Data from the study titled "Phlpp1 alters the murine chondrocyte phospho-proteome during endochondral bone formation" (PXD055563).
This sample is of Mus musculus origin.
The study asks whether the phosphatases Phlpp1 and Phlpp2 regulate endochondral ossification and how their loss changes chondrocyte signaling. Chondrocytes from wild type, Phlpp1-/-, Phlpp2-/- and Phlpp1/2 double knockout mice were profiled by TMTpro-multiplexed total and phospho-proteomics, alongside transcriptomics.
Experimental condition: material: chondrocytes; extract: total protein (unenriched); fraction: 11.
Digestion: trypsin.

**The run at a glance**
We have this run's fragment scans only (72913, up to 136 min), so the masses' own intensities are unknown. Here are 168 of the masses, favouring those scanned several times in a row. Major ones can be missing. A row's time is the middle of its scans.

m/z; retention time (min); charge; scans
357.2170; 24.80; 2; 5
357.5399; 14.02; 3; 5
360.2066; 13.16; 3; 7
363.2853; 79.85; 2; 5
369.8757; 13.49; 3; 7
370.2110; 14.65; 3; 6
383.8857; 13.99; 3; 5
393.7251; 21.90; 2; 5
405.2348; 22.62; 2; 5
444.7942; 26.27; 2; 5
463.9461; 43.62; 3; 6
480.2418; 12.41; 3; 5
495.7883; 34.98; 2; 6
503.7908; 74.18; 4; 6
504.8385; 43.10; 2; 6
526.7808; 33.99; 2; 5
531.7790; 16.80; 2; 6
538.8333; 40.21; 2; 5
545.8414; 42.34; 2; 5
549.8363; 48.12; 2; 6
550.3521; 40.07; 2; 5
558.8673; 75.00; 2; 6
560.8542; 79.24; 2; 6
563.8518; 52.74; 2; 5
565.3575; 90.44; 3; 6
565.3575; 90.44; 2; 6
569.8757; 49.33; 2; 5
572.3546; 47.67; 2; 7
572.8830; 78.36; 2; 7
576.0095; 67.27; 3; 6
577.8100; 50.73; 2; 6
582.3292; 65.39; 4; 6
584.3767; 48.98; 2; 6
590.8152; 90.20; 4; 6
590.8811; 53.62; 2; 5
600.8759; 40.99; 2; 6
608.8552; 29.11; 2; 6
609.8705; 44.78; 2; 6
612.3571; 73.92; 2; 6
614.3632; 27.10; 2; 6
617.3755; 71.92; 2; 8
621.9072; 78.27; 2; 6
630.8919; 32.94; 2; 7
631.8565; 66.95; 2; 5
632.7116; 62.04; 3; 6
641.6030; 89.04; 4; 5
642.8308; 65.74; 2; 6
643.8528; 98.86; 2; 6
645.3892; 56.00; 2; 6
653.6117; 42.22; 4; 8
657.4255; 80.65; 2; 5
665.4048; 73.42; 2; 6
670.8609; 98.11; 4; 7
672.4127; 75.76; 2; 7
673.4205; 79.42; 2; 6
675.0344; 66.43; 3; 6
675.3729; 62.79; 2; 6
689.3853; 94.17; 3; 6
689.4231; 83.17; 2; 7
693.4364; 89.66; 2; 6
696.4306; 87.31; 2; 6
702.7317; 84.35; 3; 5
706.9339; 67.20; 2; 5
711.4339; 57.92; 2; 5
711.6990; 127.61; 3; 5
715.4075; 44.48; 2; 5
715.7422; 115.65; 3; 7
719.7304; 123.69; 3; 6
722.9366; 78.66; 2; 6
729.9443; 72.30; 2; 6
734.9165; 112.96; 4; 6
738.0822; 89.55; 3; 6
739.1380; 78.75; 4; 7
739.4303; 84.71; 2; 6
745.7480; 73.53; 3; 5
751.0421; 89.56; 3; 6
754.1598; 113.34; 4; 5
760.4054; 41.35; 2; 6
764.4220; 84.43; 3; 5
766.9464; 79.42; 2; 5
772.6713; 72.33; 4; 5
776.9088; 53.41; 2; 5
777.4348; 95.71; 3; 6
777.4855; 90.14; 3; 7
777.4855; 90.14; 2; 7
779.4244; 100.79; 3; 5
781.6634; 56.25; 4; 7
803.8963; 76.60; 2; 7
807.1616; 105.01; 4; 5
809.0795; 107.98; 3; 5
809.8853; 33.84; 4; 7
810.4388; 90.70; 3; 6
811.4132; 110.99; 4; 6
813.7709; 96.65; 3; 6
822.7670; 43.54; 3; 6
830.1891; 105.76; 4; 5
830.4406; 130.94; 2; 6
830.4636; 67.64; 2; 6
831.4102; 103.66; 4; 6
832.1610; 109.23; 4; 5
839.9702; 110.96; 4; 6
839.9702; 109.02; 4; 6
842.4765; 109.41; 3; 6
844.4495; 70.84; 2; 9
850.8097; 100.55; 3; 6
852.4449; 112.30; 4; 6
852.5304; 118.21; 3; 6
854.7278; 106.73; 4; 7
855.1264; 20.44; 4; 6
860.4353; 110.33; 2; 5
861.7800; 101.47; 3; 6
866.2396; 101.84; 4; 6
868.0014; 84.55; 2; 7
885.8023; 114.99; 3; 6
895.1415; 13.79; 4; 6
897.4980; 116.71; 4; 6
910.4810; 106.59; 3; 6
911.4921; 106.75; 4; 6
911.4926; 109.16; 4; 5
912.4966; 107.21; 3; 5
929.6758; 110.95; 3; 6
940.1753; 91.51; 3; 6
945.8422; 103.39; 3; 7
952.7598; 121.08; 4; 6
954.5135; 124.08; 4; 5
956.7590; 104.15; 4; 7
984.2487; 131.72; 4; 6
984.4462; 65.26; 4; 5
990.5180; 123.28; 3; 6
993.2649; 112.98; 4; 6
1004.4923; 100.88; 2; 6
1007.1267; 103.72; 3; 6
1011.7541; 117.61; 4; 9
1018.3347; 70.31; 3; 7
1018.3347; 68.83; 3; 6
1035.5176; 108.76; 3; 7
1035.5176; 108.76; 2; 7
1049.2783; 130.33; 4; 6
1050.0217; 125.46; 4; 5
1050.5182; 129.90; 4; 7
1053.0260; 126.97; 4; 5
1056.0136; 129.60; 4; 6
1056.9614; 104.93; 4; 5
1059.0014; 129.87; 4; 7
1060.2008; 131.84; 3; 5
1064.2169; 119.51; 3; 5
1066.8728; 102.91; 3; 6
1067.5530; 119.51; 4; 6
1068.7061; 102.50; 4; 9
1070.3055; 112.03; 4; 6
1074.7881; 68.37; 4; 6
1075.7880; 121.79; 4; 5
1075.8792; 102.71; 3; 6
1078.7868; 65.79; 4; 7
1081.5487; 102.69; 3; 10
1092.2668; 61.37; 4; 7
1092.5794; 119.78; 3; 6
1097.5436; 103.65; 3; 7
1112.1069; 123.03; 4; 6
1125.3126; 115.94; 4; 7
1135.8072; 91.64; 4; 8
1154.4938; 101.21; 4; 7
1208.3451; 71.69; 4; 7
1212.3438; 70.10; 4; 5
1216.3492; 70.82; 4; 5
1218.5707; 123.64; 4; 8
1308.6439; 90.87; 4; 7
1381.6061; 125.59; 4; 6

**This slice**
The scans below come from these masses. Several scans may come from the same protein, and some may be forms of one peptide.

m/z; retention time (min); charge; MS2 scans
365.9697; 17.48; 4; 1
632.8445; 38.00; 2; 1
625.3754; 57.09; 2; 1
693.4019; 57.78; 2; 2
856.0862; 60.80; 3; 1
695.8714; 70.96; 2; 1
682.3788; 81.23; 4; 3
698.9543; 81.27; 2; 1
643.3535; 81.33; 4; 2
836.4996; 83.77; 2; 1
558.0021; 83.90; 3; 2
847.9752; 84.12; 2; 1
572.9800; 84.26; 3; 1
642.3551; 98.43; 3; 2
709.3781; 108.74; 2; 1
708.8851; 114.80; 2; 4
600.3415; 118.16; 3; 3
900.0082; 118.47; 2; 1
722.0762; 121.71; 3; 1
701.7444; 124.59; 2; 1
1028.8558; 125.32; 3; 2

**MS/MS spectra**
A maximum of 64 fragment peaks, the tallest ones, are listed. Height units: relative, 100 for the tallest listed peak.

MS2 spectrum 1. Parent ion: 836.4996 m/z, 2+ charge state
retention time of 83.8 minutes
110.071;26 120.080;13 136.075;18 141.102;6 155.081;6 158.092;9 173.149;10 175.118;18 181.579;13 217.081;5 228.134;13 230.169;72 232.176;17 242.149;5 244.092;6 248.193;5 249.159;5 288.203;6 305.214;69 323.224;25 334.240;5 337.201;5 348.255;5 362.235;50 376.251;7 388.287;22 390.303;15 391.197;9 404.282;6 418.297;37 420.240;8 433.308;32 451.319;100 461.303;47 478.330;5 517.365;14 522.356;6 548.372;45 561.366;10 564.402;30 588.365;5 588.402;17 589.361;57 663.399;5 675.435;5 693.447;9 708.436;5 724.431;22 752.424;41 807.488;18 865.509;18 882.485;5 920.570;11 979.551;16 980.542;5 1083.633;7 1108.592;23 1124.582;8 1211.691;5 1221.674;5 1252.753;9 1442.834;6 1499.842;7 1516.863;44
Peak identities: 451.319 y1 +K[+304.2071], 564.402 y2 +I, 693.447 y3 +E, 807.488 y4 +N, 920.570 y5 +L, 1083.633 y6 +Y, 1211.691 y7 +Q, 362.235 b1 +[+304.2071]-G, 461.303 b2 +V, 589.361 b3 +Q, 752.424 b4 +Y, 865.509 b5 +L, 979.551 b6 +N, 1108.592 b7 +E, 1221.674 b8 +I, 675.435 y3-H2O, 334.240 a1, 433.308 a2, 561.366 a3, 724.431 a4, 228.134 VQ internal, 244.092 NE internal, 391.197 VQY internal, 136.075 imm. Y, 305.214 whole tag
First choice: [+304.2071]-GVQYLNEIK[+304.2071] [confident]

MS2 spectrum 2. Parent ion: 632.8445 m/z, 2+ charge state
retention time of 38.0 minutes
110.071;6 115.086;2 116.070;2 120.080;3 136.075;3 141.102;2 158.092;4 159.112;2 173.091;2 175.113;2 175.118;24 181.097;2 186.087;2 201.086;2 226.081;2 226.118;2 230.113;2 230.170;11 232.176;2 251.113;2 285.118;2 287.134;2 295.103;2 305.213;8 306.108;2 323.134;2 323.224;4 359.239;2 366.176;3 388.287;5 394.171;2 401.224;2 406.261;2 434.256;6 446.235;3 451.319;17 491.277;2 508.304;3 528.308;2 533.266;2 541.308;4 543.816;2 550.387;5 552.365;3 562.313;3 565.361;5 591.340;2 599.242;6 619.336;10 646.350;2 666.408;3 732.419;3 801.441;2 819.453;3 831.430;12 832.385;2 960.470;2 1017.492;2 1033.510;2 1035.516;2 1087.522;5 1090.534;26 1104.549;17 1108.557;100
Peak identities: 175.118 y1 +R, 446.235 y4 +AAE, 533.266 y5 +S, 646.350 y6 +L, 831.430 y8 +GQ, 434.256 b1 +[+304.2071]-E, 491.277 b2 +G, 619.336 b3 +Q, 732.419 b4 +L, 819.453 b5 +S, 158.092 y1-NH3, 287.134 y2-NH3, 801.441 b5-H2O, 406.261 a1, 591.340 a3, 230.113 SAA internal, 305.213 whole tag
First choice: [+304.2071]-EGQLSAAER [confident]

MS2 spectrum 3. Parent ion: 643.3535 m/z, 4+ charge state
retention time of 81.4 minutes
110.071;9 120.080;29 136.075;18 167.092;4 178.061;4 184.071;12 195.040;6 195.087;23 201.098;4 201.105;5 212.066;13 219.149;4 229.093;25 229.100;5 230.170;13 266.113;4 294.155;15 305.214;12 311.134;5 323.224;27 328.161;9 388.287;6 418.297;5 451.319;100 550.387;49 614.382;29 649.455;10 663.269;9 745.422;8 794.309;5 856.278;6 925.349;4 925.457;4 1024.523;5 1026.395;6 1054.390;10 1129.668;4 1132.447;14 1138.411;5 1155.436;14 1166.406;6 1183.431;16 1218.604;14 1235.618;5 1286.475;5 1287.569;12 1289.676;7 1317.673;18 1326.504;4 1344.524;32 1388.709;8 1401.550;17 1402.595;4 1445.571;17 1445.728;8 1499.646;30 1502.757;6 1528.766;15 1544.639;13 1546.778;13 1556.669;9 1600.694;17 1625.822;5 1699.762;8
Peak identities: 451.319 y1 +K[+304.2071], 550.387 y2 +V, 649.455 y3 +V, 1218.604 b8, 1317.673 b9 +V, 1388.709 b10 +A, 1445.728 b11 +G, 1546.778 b12 +T, 1528.766 b12-H2O, 1625.822 b13-H2O, 1289.676 a9, 110.071 imm. H, 120.080 imm. F, 305.214 whole tag
First choice: [+304.2071]-GHVFEESQVAGTPMFVVK[+304.2071] [confident]

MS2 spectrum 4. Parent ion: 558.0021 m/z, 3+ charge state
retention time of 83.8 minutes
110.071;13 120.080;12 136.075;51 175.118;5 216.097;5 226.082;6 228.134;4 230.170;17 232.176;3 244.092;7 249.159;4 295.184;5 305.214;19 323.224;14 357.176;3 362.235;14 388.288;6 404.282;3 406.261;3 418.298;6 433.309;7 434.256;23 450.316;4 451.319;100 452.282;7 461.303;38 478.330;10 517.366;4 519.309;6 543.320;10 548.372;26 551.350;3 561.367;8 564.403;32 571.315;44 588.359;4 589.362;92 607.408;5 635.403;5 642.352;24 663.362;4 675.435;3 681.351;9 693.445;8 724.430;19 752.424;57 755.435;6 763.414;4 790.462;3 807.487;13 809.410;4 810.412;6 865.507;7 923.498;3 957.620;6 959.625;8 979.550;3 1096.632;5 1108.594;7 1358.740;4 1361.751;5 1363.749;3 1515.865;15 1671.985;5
Same neutral mass as scan 1, at another charge and at about the same time. Recurring here: that scan's b4, b5, b6, b7, y1, y2, y3 and y4.
Peak identities: 451.319 y1 +K[+304.2071], 564.403 y2 +I, 693.445 y3 +E, 807.487 y4 +N, 362.235 b1 +[+304.2071]-G, 461.303 b2 +V, 589.362 b3 +Q, 752.424 b4 +Y, 865.507 b5 +L, 979.550 b6 +N, 1108.594 b7 +E, 675.435 y3-H2O, 790.462 y4-NH3, 433.309 a2, 561.367 a3, 724.430 a4, 1671.985 prec, 216.097 NE-CO internal, 226.082 NE-H2O internal, 228.134 VQ internal, 244.092 NE internal, 357.176 LNE internal, 136.075 imm. Y, 305.214 whole tag
First choice: [+304.2071]-GVQYLNEIK[+304.2071] [confident]

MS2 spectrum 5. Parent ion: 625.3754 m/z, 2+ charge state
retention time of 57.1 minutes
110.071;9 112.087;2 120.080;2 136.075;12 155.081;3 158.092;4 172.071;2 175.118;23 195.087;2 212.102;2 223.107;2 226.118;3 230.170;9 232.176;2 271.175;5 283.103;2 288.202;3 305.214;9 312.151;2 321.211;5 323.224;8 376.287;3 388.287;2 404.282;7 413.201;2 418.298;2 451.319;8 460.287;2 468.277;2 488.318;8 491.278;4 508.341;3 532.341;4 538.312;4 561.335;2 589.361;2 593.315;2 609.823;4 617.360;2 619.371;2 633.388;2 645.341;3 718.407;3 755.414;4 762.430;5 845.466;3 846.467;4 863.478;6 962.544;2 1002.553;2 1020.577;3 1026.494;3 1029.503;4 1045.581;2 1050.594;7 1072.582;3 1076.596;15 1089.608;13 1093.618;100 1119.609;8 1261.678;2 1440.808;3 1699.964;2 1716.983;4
Peak identities: 175.118 y1 +R, 288.202 y2 +L, 488.318 y4 +TV, 617.360 y5 +E, 718.407 y6 +T, 846.467 y7 +Q, 404.282 b1 +[+304.2071]-V, 532.341 b2 +Q, 633.388 b3 +T, 762.430 b4 +E, 863.478 b5 +T, 962.544 b6 +V, 158.092 y1-NH3, 271.175 y2-NH3, 845.466 b5-H2O, 376.287 a1, 112.087 imm. R-NH3, 305.214 whole tag
First choice: [+304.2071]-VQTETVLR [confident]

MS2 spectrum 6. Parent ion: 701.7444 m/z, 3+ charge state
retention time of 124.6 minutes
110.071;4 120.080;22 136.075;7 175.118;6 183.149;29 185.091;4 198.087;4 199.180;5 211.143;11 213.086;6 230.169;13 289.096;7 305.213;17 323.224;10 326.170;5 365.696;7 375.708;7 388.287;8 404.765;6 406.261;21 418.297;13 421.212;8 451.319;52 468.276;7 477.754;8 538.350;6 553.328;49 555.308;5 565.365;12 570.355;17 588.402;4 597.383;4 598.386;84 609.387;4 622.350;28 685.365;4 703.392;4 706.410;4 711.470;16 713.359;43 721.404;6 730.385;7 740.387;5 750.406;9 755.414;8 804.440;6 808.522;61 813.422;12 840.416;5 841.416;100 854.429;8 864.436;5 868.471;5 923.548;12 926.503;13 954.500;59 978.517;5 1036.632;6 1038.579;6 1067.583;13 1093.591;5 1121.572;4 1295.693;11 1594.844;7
Peak identities: 451.319 y1 +K[+304.2071], 598.386 y2 +F, 711.470 y3 +I, 808.522 y4 +P, 404.765 y4++, 923.548 y5 +D, 1036.632 y6 +L, 406.261 b1 +[+304.2071]-T, 553.328 b2 +F, 713.359 b3 +C[+57.0215], 841.416 b4 +Q, 954.500 b5 +L, 1067.583 b6 +I, 1295.693 b8 +LD, 685.365 a3, 813.422 a4, 926.503 a5, 183.149 PI-CO internal, 185.091 DP-CO internal, 211.143 PI internal, 213.086 DP internal, 289.096 C[+57.0215]Q internal, 326.170 LDP internal, 120.080 imm. F, 305.213 whole tag
First choice: [+304.2071]-TFC[+57.0215]QLILDPIFK[+304.2071] [confident]

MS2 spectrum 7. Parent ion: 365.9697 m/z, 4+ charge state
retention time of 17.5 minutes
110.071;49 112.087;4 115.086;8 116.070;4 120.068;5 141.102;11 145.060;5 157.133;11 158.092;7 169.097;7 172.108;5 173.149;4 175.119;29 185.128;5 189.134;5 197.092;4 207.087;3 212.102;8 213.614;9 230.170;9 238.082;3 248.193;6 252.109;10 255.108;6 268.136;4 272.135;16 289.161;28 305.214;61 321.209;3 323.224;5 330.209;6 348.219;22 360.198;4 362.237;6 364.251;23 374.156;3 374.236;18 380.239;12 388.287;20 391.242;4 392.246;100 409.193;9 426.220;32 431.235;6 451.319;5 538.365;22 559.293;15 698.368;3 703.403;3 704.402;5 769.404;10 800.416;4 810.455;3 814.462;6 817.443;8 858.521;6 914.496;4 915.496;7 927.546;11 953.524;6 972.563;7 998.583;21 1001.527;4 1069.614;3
Peak identities: 175.119 y1 +R, 289.161 y2 +N, 426.220 y3 +H, 213.614 y3++, 858.521 y4 +K[+304.2071], 972.563 y5 +N, 1069.614 y6 +P, 392.246 b1 +[+304.2071]-S, 158.092 y1-NH3, 272.135 y2-NH3, 409.193 y3-NH3, 364.251 a1, 212.102 PN internal, 252.109 HN internal, 110.071 imm. H, 112.087 imm. R-NH3, 305.214 whole tag
First choice: [+304.2071]-SPNK[+304.2071]HNR [confident]

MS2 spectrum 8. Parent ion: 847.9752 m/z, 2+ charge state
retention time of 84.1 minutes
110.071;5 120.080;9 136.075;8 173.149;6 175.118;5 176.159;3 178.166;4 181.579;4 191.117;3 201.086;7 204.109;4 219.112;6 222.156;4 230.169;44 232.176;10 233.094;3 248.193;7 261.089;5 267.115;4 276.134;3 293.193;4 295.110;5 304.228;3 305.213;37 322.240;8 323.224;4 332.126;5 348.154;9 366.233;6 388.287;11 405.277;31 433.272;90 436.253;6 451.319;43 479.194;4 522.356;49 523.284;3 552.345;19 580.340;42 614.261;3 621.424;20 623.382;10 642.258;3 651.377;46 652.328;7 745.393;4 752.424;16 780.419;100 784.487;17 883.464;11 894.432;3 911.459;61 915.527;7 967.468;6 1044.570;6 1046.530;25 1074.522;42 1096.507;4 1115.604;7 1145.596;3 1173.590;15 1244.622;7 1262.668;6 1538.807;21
Peak identities: 451.319 y1 +K[+304.2071], 522.356 y2 +A, 621.424 y3 +V, 784.487 y4 +Y, 915.527 y5 +M, 1044.570 y6 +E, 1115.604 y7 +A, 1262.668 y8 +F, 433.272 b1 +[+304.2071]-Q, 580.340 b2 +F, 651.377 b3 +A, 780.419 b4 +E, 911.459 b5 +M, 1074.522 b6 +Y, 1173.590 b7 +V, 1244.622 b8 +A, 894.432 b5-NH3, 405.277 a1, 552.345 a2, 623.382 a3, 752.424 a4, 883.464 a5, 1046.530 a6, 1145.596 a7, 191.117 FA-CO internal, 201.086 AE internal, 219.112 FA internal, 233.094 EM-CO internal, 261.089 EM internal, 267.115 MY-CO internal, 295.110 MY internal, 332.126 AEM internal, 348.154 FAE internal, 479.194 FAEM internal, 120.080 imm. F, 136.075 imm. Y, 305.213 whole tag
First choice: [+304.2071]-QFAEMYVAK[+304.2071] [confident]

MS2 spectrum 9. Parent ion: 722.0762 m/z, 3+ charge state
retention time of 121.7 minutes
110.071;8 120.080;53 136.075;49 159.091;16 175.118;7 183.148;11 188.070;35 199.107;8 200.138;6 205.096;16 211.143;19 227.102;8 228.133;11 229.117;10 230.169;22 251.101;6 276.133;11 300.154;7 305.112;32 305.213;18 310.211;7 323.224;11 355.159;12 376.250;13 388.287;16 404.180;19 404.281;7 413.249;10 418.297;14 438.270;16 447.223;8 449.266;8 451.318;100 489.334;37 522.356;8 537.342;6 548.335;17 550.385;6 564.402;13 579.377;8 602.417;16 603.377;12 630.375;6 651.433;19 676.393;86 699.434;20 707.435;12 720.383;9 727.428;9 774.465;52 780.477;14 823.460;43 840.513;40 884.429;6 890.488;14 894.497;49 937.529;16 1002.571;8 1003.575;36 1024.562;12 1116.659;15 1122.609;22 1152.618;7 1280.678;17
Peak identities: 451.318 y1 +K[+304.2071], 564.402 y2 +L, 651.433 y3 +S, 780.477 y4 +E, 449.266 b2 +[+304.2071]-GS, 548.335 b3 +V, 676.393 b4 +Q, 823.460 b5 +F, 894.497 b6 +A, 1122.609 b8 +LD, 300.154 ALD internal, 447.223 FALD internal, 120.080 imm. F, 136.075 imm. Y, 305.213 whole tag
First choice: [+304.2071]-GSVQFALDYVESLK[+304.2071] [confident]

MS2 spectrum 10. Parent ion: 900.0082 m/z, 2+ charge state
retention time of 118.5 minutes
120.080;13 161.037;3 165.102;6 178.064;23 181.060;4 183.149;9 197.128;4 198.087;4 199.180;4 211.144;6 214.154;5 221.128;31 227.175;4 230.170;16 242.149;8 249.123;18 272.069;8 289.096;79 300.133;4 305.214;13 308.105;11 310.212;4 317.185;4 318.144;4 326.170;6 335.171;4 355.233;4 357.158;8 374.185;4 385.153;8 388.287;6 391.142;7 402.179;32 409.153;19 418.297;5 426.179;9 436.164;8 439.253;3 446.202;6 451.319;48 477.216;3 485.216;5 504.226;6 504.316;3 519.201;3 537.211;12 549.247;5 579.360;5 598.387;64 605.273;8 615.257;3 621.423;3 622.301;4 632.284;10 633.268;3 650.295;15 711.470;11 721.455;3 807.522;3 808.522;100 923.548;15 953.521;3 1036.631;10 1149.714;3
Compared with scan 6, the neutral mass is about 304.21 Da lighter. Recurring here: that scan's y1, y2, y3, y4, y5 and y6. Shifted by that mass: scan 6's b2 to 249.123, b3 to 409.153, b4 to 537.211, b5 to 650.295.
Peak identities: 451.319 y1 +K[+304.2071], 598.387 y2 +F, 711.470 y3 +I, 808.522 y4 +P, 923.548 y5 +D, 1036.631 y6 +L, 1149.714 y7 +I, 249.123 b2 +TF, 409.153 b3 +C[+57.0215], 537.211 b4 +Q, 650.295 b5 +L, 391.142 b3-H2O, 519.201 b4-H2O, 632.284 b5-H2O, 633.268 b5-NH3, 221.128 a2, 622.301 a5, 183.149 PI-CO internal, 199.180 LI-CO internal, 211.144 PI internal, 214.154 QL-CO internal, 227.175 LI internal, 242.149 QL internal, 289.096 C[+57.0215]Q internal, 308.105 FC[+57.0215] internal, 326.170 LDP internal, 355.233 QLI internal, 402.179 C[+57.0215]QL internal, 436.164 FC[+57.0215]Q internal, 439.253 ILDP internal, 549.247 FC[+57.0215]QL internal, 120.080 imm. F, 305.214 whole tag
First choice: TFC[+57.0215]QLILDPIFK[+304.2071] [confident]

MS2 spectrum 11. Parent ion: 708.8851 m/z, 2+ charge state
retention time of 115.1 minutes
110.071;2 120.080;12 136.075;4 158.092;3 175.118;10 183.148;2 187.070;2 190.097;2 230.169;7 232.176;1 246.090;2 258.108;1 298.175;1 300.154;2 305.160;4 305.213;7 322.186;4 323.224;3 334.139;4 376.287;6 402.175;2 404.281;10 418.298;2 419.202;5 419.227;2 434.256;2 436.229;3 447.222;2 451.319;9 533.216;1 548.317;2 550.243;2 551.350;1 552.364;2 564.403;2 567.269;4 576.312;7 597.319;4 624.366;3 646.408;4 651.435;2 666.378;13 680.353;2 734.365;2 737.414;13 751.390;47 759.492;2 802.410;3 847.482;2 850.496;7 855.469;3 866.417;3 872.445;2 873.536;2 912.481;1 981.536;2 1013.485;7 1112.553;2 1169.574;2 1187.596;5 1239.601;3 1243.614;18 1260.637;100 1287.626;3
Peak identities: 175.118 y1 +R, 322.186 y2 +F, 436.229 y3 +N, 567.269 y4 +M, 680.353 y5 +I, 751.390 y6 +A, 866.417 y7 +D, 1013.485 y8 +F, 404.281 b1 +[+304.2071]-V, 551.350 b2 +F, 666.378 b3 +D, 737.414 b4 +A, 850.496 b5 +I, 981.536 b6 +M, 158.092 y1-NH3, 305.160 y2-NH3, 419.202 y3-NH3, 550.243 y4-NH3, 734.365 y6-NH3, 376.287 a1, 187.070 DA internal, 246.090 MN internal, 300.154 DAI internal, 334.139 FDA internal, 447.222 FDAI internal, 120.080 imm. F, 305.213 whole tag
First choice: [+304.2071]-VFDAIMNFR [confident]

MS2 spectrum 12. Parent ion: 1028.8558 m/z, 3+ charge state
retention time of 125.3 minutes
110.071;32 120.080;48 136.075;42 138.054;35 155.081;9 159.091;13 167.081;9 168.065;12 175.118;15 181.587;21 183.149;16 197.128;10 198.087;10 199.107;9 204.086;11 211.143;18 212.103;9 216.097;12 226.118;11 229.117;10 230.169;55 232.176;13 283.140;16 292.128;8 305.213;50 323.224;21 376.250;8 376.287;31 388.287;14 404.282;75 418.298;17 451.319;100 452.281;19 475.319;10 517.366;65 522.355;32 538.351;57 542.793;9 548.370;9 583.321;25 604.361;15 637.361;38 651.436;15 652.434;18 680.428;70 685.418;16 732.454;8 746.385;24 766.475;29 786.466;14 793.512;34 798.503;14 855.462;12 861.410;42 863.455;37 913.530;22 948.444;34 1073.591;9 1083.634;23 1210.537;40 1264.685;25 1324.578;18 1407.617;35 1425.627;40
Peak identities: 451.319 y1 +K[+304.2071], 538.351 y2 +S, 651.436 y3 +L, 798.503 y4 +F, 913.530 y5 +D, 1083.634 y7 +GI, 452.281 b1 +[+304.2071]-F, 583.321 b2 +M, 746.385 b3 +Y, 861.410 b4 +D, 948.444 b5 +S, 1210.537 b7 +FD, 1324.578 b8 +N, 1425.627 b9 +T, 1407.617 b9-H2O, 120.080 imm. F, 136.075 imm. Y, 305.213 whole tag
First choice: [+304.2071]-FMYDSFDNTYQATIGIDFLSK[+304.2071] [confident]

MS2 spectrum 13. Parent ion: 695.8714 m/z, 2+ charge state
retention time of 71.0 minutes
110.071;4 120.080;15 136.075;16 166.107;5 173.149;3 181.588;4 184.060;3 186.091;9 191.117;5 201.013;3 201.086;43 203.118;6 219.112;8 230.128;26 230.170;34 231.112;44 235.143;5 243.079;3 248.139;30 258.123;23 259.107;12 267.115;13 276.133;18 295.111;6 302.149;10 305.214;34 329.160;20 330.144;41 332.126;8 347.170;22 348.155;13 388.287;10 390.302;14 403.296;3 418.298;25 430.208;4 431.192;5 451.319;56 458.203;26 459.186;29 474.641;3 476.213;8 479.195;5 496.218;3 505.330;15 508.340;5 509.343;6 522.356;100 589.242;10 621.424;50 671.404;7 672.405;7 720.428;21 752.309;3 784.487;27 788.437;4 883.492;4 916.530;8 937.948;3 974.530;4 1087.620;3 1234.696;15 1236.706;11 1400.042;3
Relative to scan 8, the neutral mass is about 304.21 Da lighter. Shared peaks include scan 8's y1, y2, y3 and y4. Moved by the same mass: scan 8's b2 to 276.133, b3 to 347.170, b4 to 476.213.
Peak identities: 451.319 y1 +K[+304.2071], 522.356 y2 +A, 621.424 y3 +V, 784.487 y4 +Y, 276.133 b2 +QF, 347.170 b3 +A, 476.213 b4 +E, 505.330 y2-NH3, 258.123 b2-H2O, 259.107 b2-NH3, 329.160 b3-H2O, 330.144 b3-NH3, 458.203 b4-H2O, 459.186 b4-NH3, 589.242 b5-H2O, 752.309 b6-H2O, 248.139 a2, 191.117 FA-CO internal, 201.086 AE internal, 219.112 FA internal, 267.115 MY-CO internal, 295.111 MY internal, 332.126 AEM internal, 348.155 FAE internal, 479.195 FAEM internal, 120.080 imm. F, 136.075 imm. Y, 305.214 whole tag
First choice: QFAEMYVAK[+304.2071] [confident]

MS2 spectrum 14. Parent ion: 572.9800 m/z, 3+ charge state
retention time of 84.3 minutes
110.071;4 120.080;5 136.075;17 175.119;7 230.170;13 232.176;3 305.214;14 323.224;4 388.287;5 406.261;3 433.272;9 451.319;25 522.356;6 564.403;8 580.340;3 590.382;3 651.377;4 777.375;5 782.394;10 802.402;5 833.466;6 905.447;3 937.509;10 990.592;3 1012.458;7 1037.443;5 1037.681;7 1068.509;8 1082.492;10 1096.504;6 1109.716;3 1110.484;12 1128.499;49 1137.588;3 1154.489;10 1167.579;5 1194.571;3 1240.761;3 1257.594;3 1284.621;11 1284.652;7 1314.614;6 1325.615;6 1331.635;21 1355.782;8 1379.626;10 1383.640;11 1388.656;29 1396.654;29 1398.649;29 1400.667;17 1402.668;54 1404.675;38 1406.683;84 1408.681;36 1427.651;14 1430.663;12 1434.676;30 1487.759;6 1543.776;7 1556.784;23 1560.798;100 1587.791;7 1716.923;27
Peak identities: 451.319 y1 +K[+304.2071], 522.356 y2 +A, 1137.588 y7, 1284.652 y8 +F, 433.272 b1 +[+304.2071]-Q, 580.340 b2 +F, 651.377 b3 +A, 802.402 b4 +E[+21.9819], 1096.504 b6 +MY, 1068.509 a6, 1716.923 prec, 120.080 imm. F, 136.075 imm. Y, 305.214 whole tag
First choice: [+304.2071]-QFAEMYVAK[+304.2071] with a sodium ion in place of a proton (+21.982 Da) (unlocalised) [possible]

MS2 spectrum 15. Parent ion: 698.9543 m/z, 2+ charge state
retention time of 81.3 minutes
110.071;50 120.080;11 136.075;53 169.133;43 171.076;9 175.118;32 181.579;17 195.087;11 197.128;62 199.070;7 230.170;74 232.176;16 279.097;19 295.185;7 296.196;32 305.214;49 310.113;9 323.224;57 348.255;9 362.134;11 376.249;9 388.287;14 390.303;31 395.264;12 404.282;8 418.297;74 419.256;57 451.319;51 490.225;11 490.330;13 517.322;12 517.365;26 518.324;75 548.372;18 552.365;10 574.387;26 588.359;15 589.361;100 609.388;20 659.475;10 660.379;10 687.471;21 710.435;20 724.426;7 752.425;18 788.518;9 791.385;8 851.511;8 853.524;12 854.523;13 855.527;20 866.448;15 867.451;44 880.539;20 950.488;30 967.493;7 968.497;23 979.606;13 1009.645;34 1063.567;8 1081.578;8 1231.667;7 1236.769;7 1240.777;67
Peak identities: 451.319 y1 +K[+304.2071], 552.365 y2 +T, 609.388 y3 +G, 710.435 y4 +T, 880.539 y6 +GL, 979.606 y7 +V, 418.297 b1 +[+304.2071]-L, 517.365 b2 +V, 574.387 b3 +G, 687.471 b4 +L, 788.518 b5 +T, 390.303 a1, 659.475 a4, 305.214 whole tag
First choice: [+304.2071]-LVGLTGTK[+304.2071] [confident]

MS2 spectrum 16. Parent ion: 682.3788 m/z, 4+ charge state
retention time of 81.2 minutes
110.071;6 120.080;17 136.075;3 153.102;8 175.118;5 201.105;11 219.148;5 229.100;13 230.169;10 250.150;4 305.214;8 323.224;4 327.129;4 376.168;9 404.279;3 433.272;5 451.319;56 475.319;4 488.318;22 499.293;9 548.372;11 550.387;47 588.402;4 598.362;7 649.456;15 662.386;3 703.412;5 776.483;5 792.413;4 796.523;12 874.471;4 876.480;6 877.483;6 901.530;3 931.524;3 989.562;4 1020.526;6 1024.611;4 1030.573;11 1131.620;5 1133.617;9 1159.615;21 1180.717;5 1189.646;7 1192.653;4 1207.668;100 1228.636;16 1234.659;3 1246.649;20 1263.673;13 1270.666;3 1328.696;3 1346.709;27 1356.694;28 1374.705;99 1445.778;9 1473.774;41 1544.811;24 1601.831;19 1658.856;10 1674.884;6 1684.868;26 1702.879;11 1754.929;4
Relative to scan 3, the neutral mass is about 156.10 Da heavier. The peaks in common include that scan's y1, y2 and y3. Moved by the same mass: that scan's b8 to 1374.705 (b9 here), b9 to 1473.774 (b10 here), b10 to 1544.811 (b11 here), b11 to 1601.831 (b12 here), b12 to 1702.879 (b13 here).
Peak identities: 451.319 y1 +K[+304.2071], 550.387 y2 +V, 649.456 y3 +V, 796.523 y4 +F, 1024.611 y6 +PM, 901.530 b5, 1030.573 b6 +E, 1159.615 b7 +E, 1246.649 b8 +S, 1374.705 b9 +Q, 1473.774 b10 +V, 1544.811 b11 +A, 1601.831 b12 +G, 1702.879 b13 +T, 1228.636 b8-H2O, 1356.694 b9-H2O, 792.413 b12-H2O++, 1684.868 b13-H2O, 1131.620 a7, 1346.709 a9, 1445.778 a10, 1674.884 a13, 201.105 PM-CO internal, 229.100 PM internal, 376.168 PMF internal, 110.071 imm. H, 120.080 imm. F, 305.214 whole tag
First choice: [+304.2071]-RGHVFEESQVAGTPMFVVK[+304.2071] [confident]

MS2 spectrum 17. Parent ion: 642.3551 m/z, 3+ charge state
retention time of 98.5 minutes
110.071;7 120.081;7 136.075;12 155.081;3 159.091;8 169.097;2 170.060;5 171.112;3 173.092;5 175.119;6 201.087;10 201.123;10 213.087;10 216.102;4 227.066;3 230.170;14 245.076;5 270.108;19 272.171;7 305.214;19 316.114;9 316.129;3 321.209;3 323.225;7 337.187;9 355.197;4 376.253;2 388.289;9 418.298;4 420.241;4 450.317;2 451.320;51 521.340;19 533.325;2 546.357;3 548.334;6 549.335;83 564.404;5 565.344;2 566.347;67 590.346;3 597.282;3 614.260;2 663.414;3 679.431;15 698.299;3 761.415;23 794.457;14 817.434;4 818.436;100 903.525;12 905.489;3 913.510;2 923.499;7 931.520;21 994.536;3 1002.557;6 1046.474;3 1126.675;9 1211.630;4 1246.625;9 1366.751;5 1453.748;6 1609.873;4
Peak identities: 451.320 y1 +K[+304.2071], 566.347 y2 +D, 679.431 y3 +I, 794.457 y4 +D, 923.499 y5 +E, 994.536 y6 +A, 549.335 b2 +[+304.2071]-PF, 761.415 b4 +PD, 818.436 b5 +G, 931.520 b6 +L, 1002.557 b7 +A, 1246.625 b9 +ED, 548.334 y2-H2O, 905.489 y5-H2O, 913.510 b6-H2O, 521.340 a2, 903.525 a6, 171.112 GL internal, 173.092 AE-CO internal, 201.087 AE internal, 213.087 PD internal, 227.066 ED-H2O internal, 245.076 ED internal, 270.108 PDG internal, 316.114 AED internal, 120.081 imm. F, 305.214 whole tag
First choice: [+304.2071]-PFPDGLAEDIDK[+304.2071] [confident]

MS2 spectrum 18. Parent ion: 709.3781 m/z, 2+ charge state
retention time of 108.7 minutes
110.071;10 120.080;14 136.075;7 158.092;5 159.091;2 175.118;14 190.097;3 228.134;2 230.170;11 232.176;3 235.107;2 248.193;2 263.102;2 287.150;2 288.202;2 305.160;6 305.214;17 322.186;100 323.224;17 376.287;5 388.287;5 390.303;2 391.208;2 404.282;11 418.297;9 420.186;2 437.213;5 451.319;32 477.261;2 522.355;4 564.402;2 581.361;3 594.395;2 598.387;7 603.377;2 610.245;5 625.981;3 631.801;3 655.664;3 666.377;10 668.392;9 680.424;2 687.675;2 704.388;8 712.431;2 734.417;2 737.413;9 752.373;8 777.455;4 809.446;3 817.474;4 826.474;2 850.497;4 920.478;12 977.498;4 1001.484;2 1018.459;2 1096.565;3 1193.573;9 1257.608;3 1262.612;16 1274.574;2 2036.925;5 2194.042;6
Against scan 11, the neutral mass is about 0.99 Da heavier. Shared peaks include scan 11's b1, b3, b4, b5, y1 and y2. Shifted by that mass: scan 11's y3 to 437.213, y6 to 752.373.
Peak identities: 175.118 y1 +R, 322.186 y2 +F, 437.213 y3 +N[+0.9840], 752.373 y6 +AIM, 404.282 b1 +[+304.2071]-V, 666.377 b3 +FD, 737.413 b4 +A, 850.497 b5 +I, 1096.565 b7 +MN[+0.9840], 158.092 y1-NH3, 305.160 y2-NH3, 420.186 y3-NH3, 376.287 a1, 235.107 FD-CO internal, 263.102 FD internal, 120.080 imm. F, 305.214 whole tag
First choice: [+304.2071]-VFDAIMN[+0.9840]FR [confident]

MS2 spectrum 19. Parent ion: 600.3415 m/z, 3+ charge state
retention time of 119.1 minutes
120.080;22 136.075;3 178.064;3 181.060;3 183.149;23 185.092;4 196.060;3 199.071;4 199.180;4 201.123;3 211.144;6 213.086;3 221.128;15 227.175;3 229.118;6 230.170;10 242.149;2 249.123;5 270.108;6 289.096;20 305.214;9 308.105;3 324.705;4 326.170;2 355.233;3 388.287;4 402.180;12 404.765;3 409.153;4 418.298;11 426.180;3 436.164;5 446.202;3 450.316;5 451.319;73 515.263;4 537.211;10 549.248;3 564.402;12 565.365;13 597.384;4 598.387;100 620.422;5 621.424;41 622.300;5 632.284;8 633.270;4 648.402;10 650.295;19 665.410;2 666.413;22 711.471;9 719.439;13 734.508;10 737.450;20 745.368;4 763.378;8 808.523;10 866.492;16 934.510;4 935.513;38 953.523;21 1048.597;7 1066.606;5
The same neutral mass as scan 10, in a different charge state. The peaks in common include scan 10's b2, b3, b4, b5, y1, y2, y3 and y4.
Peak identities: 451.319 y1 +K[+304.2071], 598.387 y2 +F, 711.471 y3 +I, 808.523 y4 +P, 404.765 y4++, 249.123 b2 +TF, 409.153 b3 +C[+57.0215], 537.211 b4 +Q, 650.295 b5 +L, 763.378 b6 +I, 632.284 b5-H2O, 633.270 b5-NH3, 745.368 b6-H2O, 221.128 a2, 622.300 a5, 183.149 PI-CO internal, 185.092 DP-CO internal, 199.180 LI-CO internal, 201.123 LD-CO internal, 211.144 PI internal, 213.086 DP internal, 227.175 LI internal, 229.118 LD internal, 242.149 QL internal, 289.096 C[+57.0215]Q internal, 308.105 FC[+57.0215] internal, 326.170 LDP internal, 355.233 QLI internal, 402.180 C[+57.0215]QL internal, 436.164 FC[+57.0215]Q internal, 515.263 C[+57.0215]QLI internal, 549.248 FC[+57.0215]QL internal, 120.080 imm. F, 305.214 whole tag
First choice: TFC[+57.0215]QLILDPIFK[+304.2071] [confident]

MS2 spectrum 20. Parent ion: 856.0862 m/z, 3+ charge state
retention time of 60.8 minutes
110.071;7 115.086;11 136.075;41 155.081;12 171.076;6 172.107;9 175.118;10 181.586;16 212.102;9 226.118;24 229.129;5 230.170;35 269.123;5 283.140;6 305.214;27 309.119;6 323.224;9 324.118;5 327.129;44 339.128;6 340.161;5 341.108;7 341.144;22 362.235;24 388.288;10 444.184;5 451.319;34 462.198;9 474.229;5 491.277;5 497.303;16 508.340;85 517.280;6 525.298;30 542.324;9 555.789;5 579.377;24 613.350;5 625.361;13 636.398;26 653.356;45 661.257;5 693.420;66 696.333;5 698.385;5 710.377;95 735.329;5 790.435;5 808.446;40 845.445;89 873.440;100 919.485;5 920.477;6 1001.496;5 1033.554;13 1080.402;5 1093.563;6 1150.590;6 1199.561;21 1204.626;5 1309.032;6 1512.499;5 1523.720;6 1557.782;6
Peak identities: 451.319 y1 +K[+304.2071], 508.340 y2 +G, 579.377 y3 +A, 636.398 y4 +G, 693.420 y5 +G, 808.446 y6 +D, 1033.554 y8 +PQ, 517.280 y8++, 1204.626 y11 +GGG, 362.235 b1 +[+304.2071]-G, 525.298 b2 +Y, 653.356 b3 +Q, 710.377 b4 +G, 873.440 b5 +Y, 1199.561 b9, 790.435 y6-H2O, 919.485 y7-NH3, 497.303 a2, 625.361 a3, 845.445 a5, 155.081 PG internal, 212.102 PGG internal, 226.118 PQ internal, 269.123 GGGP internal, 283.140 GPQ internal, 327.129 PGGD internal, 340.161 GGPQ internal, 341.144 PQD internal, 136.075 imm. Y, 305.214 whole tag
First choice: [+304.2071]-GYQGYPGGDYGGGPQDGGAGK[+304.2071] [confident]

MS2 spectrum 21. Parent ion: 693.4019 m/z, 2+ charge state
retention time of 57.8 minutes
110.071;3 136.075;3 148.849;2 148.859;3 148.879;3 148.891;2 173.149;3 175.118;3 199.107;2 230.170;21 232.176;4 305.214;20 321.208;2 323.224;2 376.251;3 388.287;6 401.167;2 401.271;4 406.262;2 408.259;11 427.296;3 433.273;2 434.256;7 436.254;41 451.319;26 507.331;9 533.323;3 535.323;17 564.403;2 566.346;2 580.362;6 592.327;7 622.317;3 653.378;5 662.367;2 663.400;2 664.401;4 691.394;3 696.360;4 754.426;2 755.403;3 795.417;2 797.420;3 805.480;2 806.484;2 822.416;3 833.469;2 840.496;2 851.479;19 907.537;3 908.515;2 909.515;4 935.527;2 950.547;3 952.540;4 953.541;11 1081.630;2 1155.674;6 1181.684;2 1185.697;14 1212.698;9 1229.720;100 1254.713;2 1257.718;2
Peak identities: 451.319 y1 +K[+304.2071], 566.346 y2 +D, 653.378 y3 +S, 754.426 y4 +T, 851.479 y5 +P, 950.547 y6 +V, 436.254 b1 +[+304.2071]-M, 535.323 b2 +V, 833.469 y5-H2O, 408.259 a1, 507.331 a2, 401.167 PTSD internal, 305.214 whole tag
First choice: [+304.2071]-MVPTSDK[+304.2071] [confident]

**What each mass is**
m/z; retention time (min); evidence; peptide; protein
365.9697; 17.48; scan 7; [+304.2071]-SPNK[+304.2071]HNR; Eef2 (or a close relative)
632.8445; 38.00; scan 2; [+304.2071]-EGQLSAAER; Eef2
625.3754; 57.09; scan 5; [+304.2071]-VQTETVLR; Eef2
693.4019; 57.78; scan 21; [+304.2071]-MVPTSDK[+304.2071]; Eef2
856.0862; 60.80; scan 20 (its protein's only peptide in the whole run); [+304.2071]-GYQGYPGGDYGGGPQDGGAGK[+304.2071]; Arid1a (rests on one peptide)
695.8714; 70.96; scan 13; QFAEMYVAK[+304.2071]; Eef2
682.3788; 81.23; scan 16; [+304.2071]-RGHVFEESQVAGTPMFVVK[+304.2071]; Eef2
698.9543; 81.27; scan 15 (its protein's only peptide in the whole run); [+304.2071]-LVGLTGTK[+304.2071]; Sco1 (rests on one peptide)
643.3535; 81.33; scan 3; [+304.2071]-GHVFEESQVAGTPMFVVK[+304.2071]; Eef2
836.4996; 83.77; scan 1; [+304.2071]-GVQYLNEIK[+304.2071]; Eef2
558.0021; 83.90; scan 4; [+304.2071]-GVQYLNEIK[+304.2071]; Eef2
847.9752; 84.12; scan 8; [+304.2071]-QFAEMYVAK[+304.2071]; Eef2
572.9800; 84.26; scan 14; [+304.2071]-QFAEMYVAK[+304.2071] plus a sodium ion in place of a proton (+21.982 Da), site not determined (only a guess); Eef2, if the peptide is right
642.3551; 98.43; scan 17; [+304.2071]-PFPDGLAEDIDK[+304.2071]; Eef2
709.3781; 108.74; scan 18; [+304.2071]-VFDAIMN[+0.9840]FR; Eef2
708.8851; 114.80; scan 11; [+304.2071]-VFDAIMNFR; Eef2
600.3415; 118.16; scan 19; TFC[+57.0215]QLILDPIFK[+304.2071]; Eef2
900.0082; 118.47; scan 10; TFC[+57.0215]QLILDPIFK[+304.2071]; Eef2
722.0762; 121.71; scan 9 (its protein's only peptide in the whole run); [+304.2071]-GSVQFALDYVESLK[+304.2071]; Sytl2 (rests on one peptide)
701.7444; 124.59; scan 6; [+304.2071]-TFC[+57.0215]QLILDPIFK[+304.2071]; Eef2
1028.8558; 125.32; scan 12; [+304.2071]-FMYDSFDNTYQATIGIDFLSK[+304.2071]; Rab6a (or a close relative)

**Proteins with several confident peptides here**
- Scans 1, 2, 3, 4, 5, 6, 7, 8, 10, 11, 13, 16, 17, 18, 19 and 21: 11 peptides of Elongation factor 2 (Eef2, P58252). These scans cover residues 137-144, 227-235, 241-249, 288-308, 401-407, 595-601, 608-619, 668-676 and 767-785 of its 858 residues. 1 of the peptides could also come from a close relative. Scan 14 may belong here too.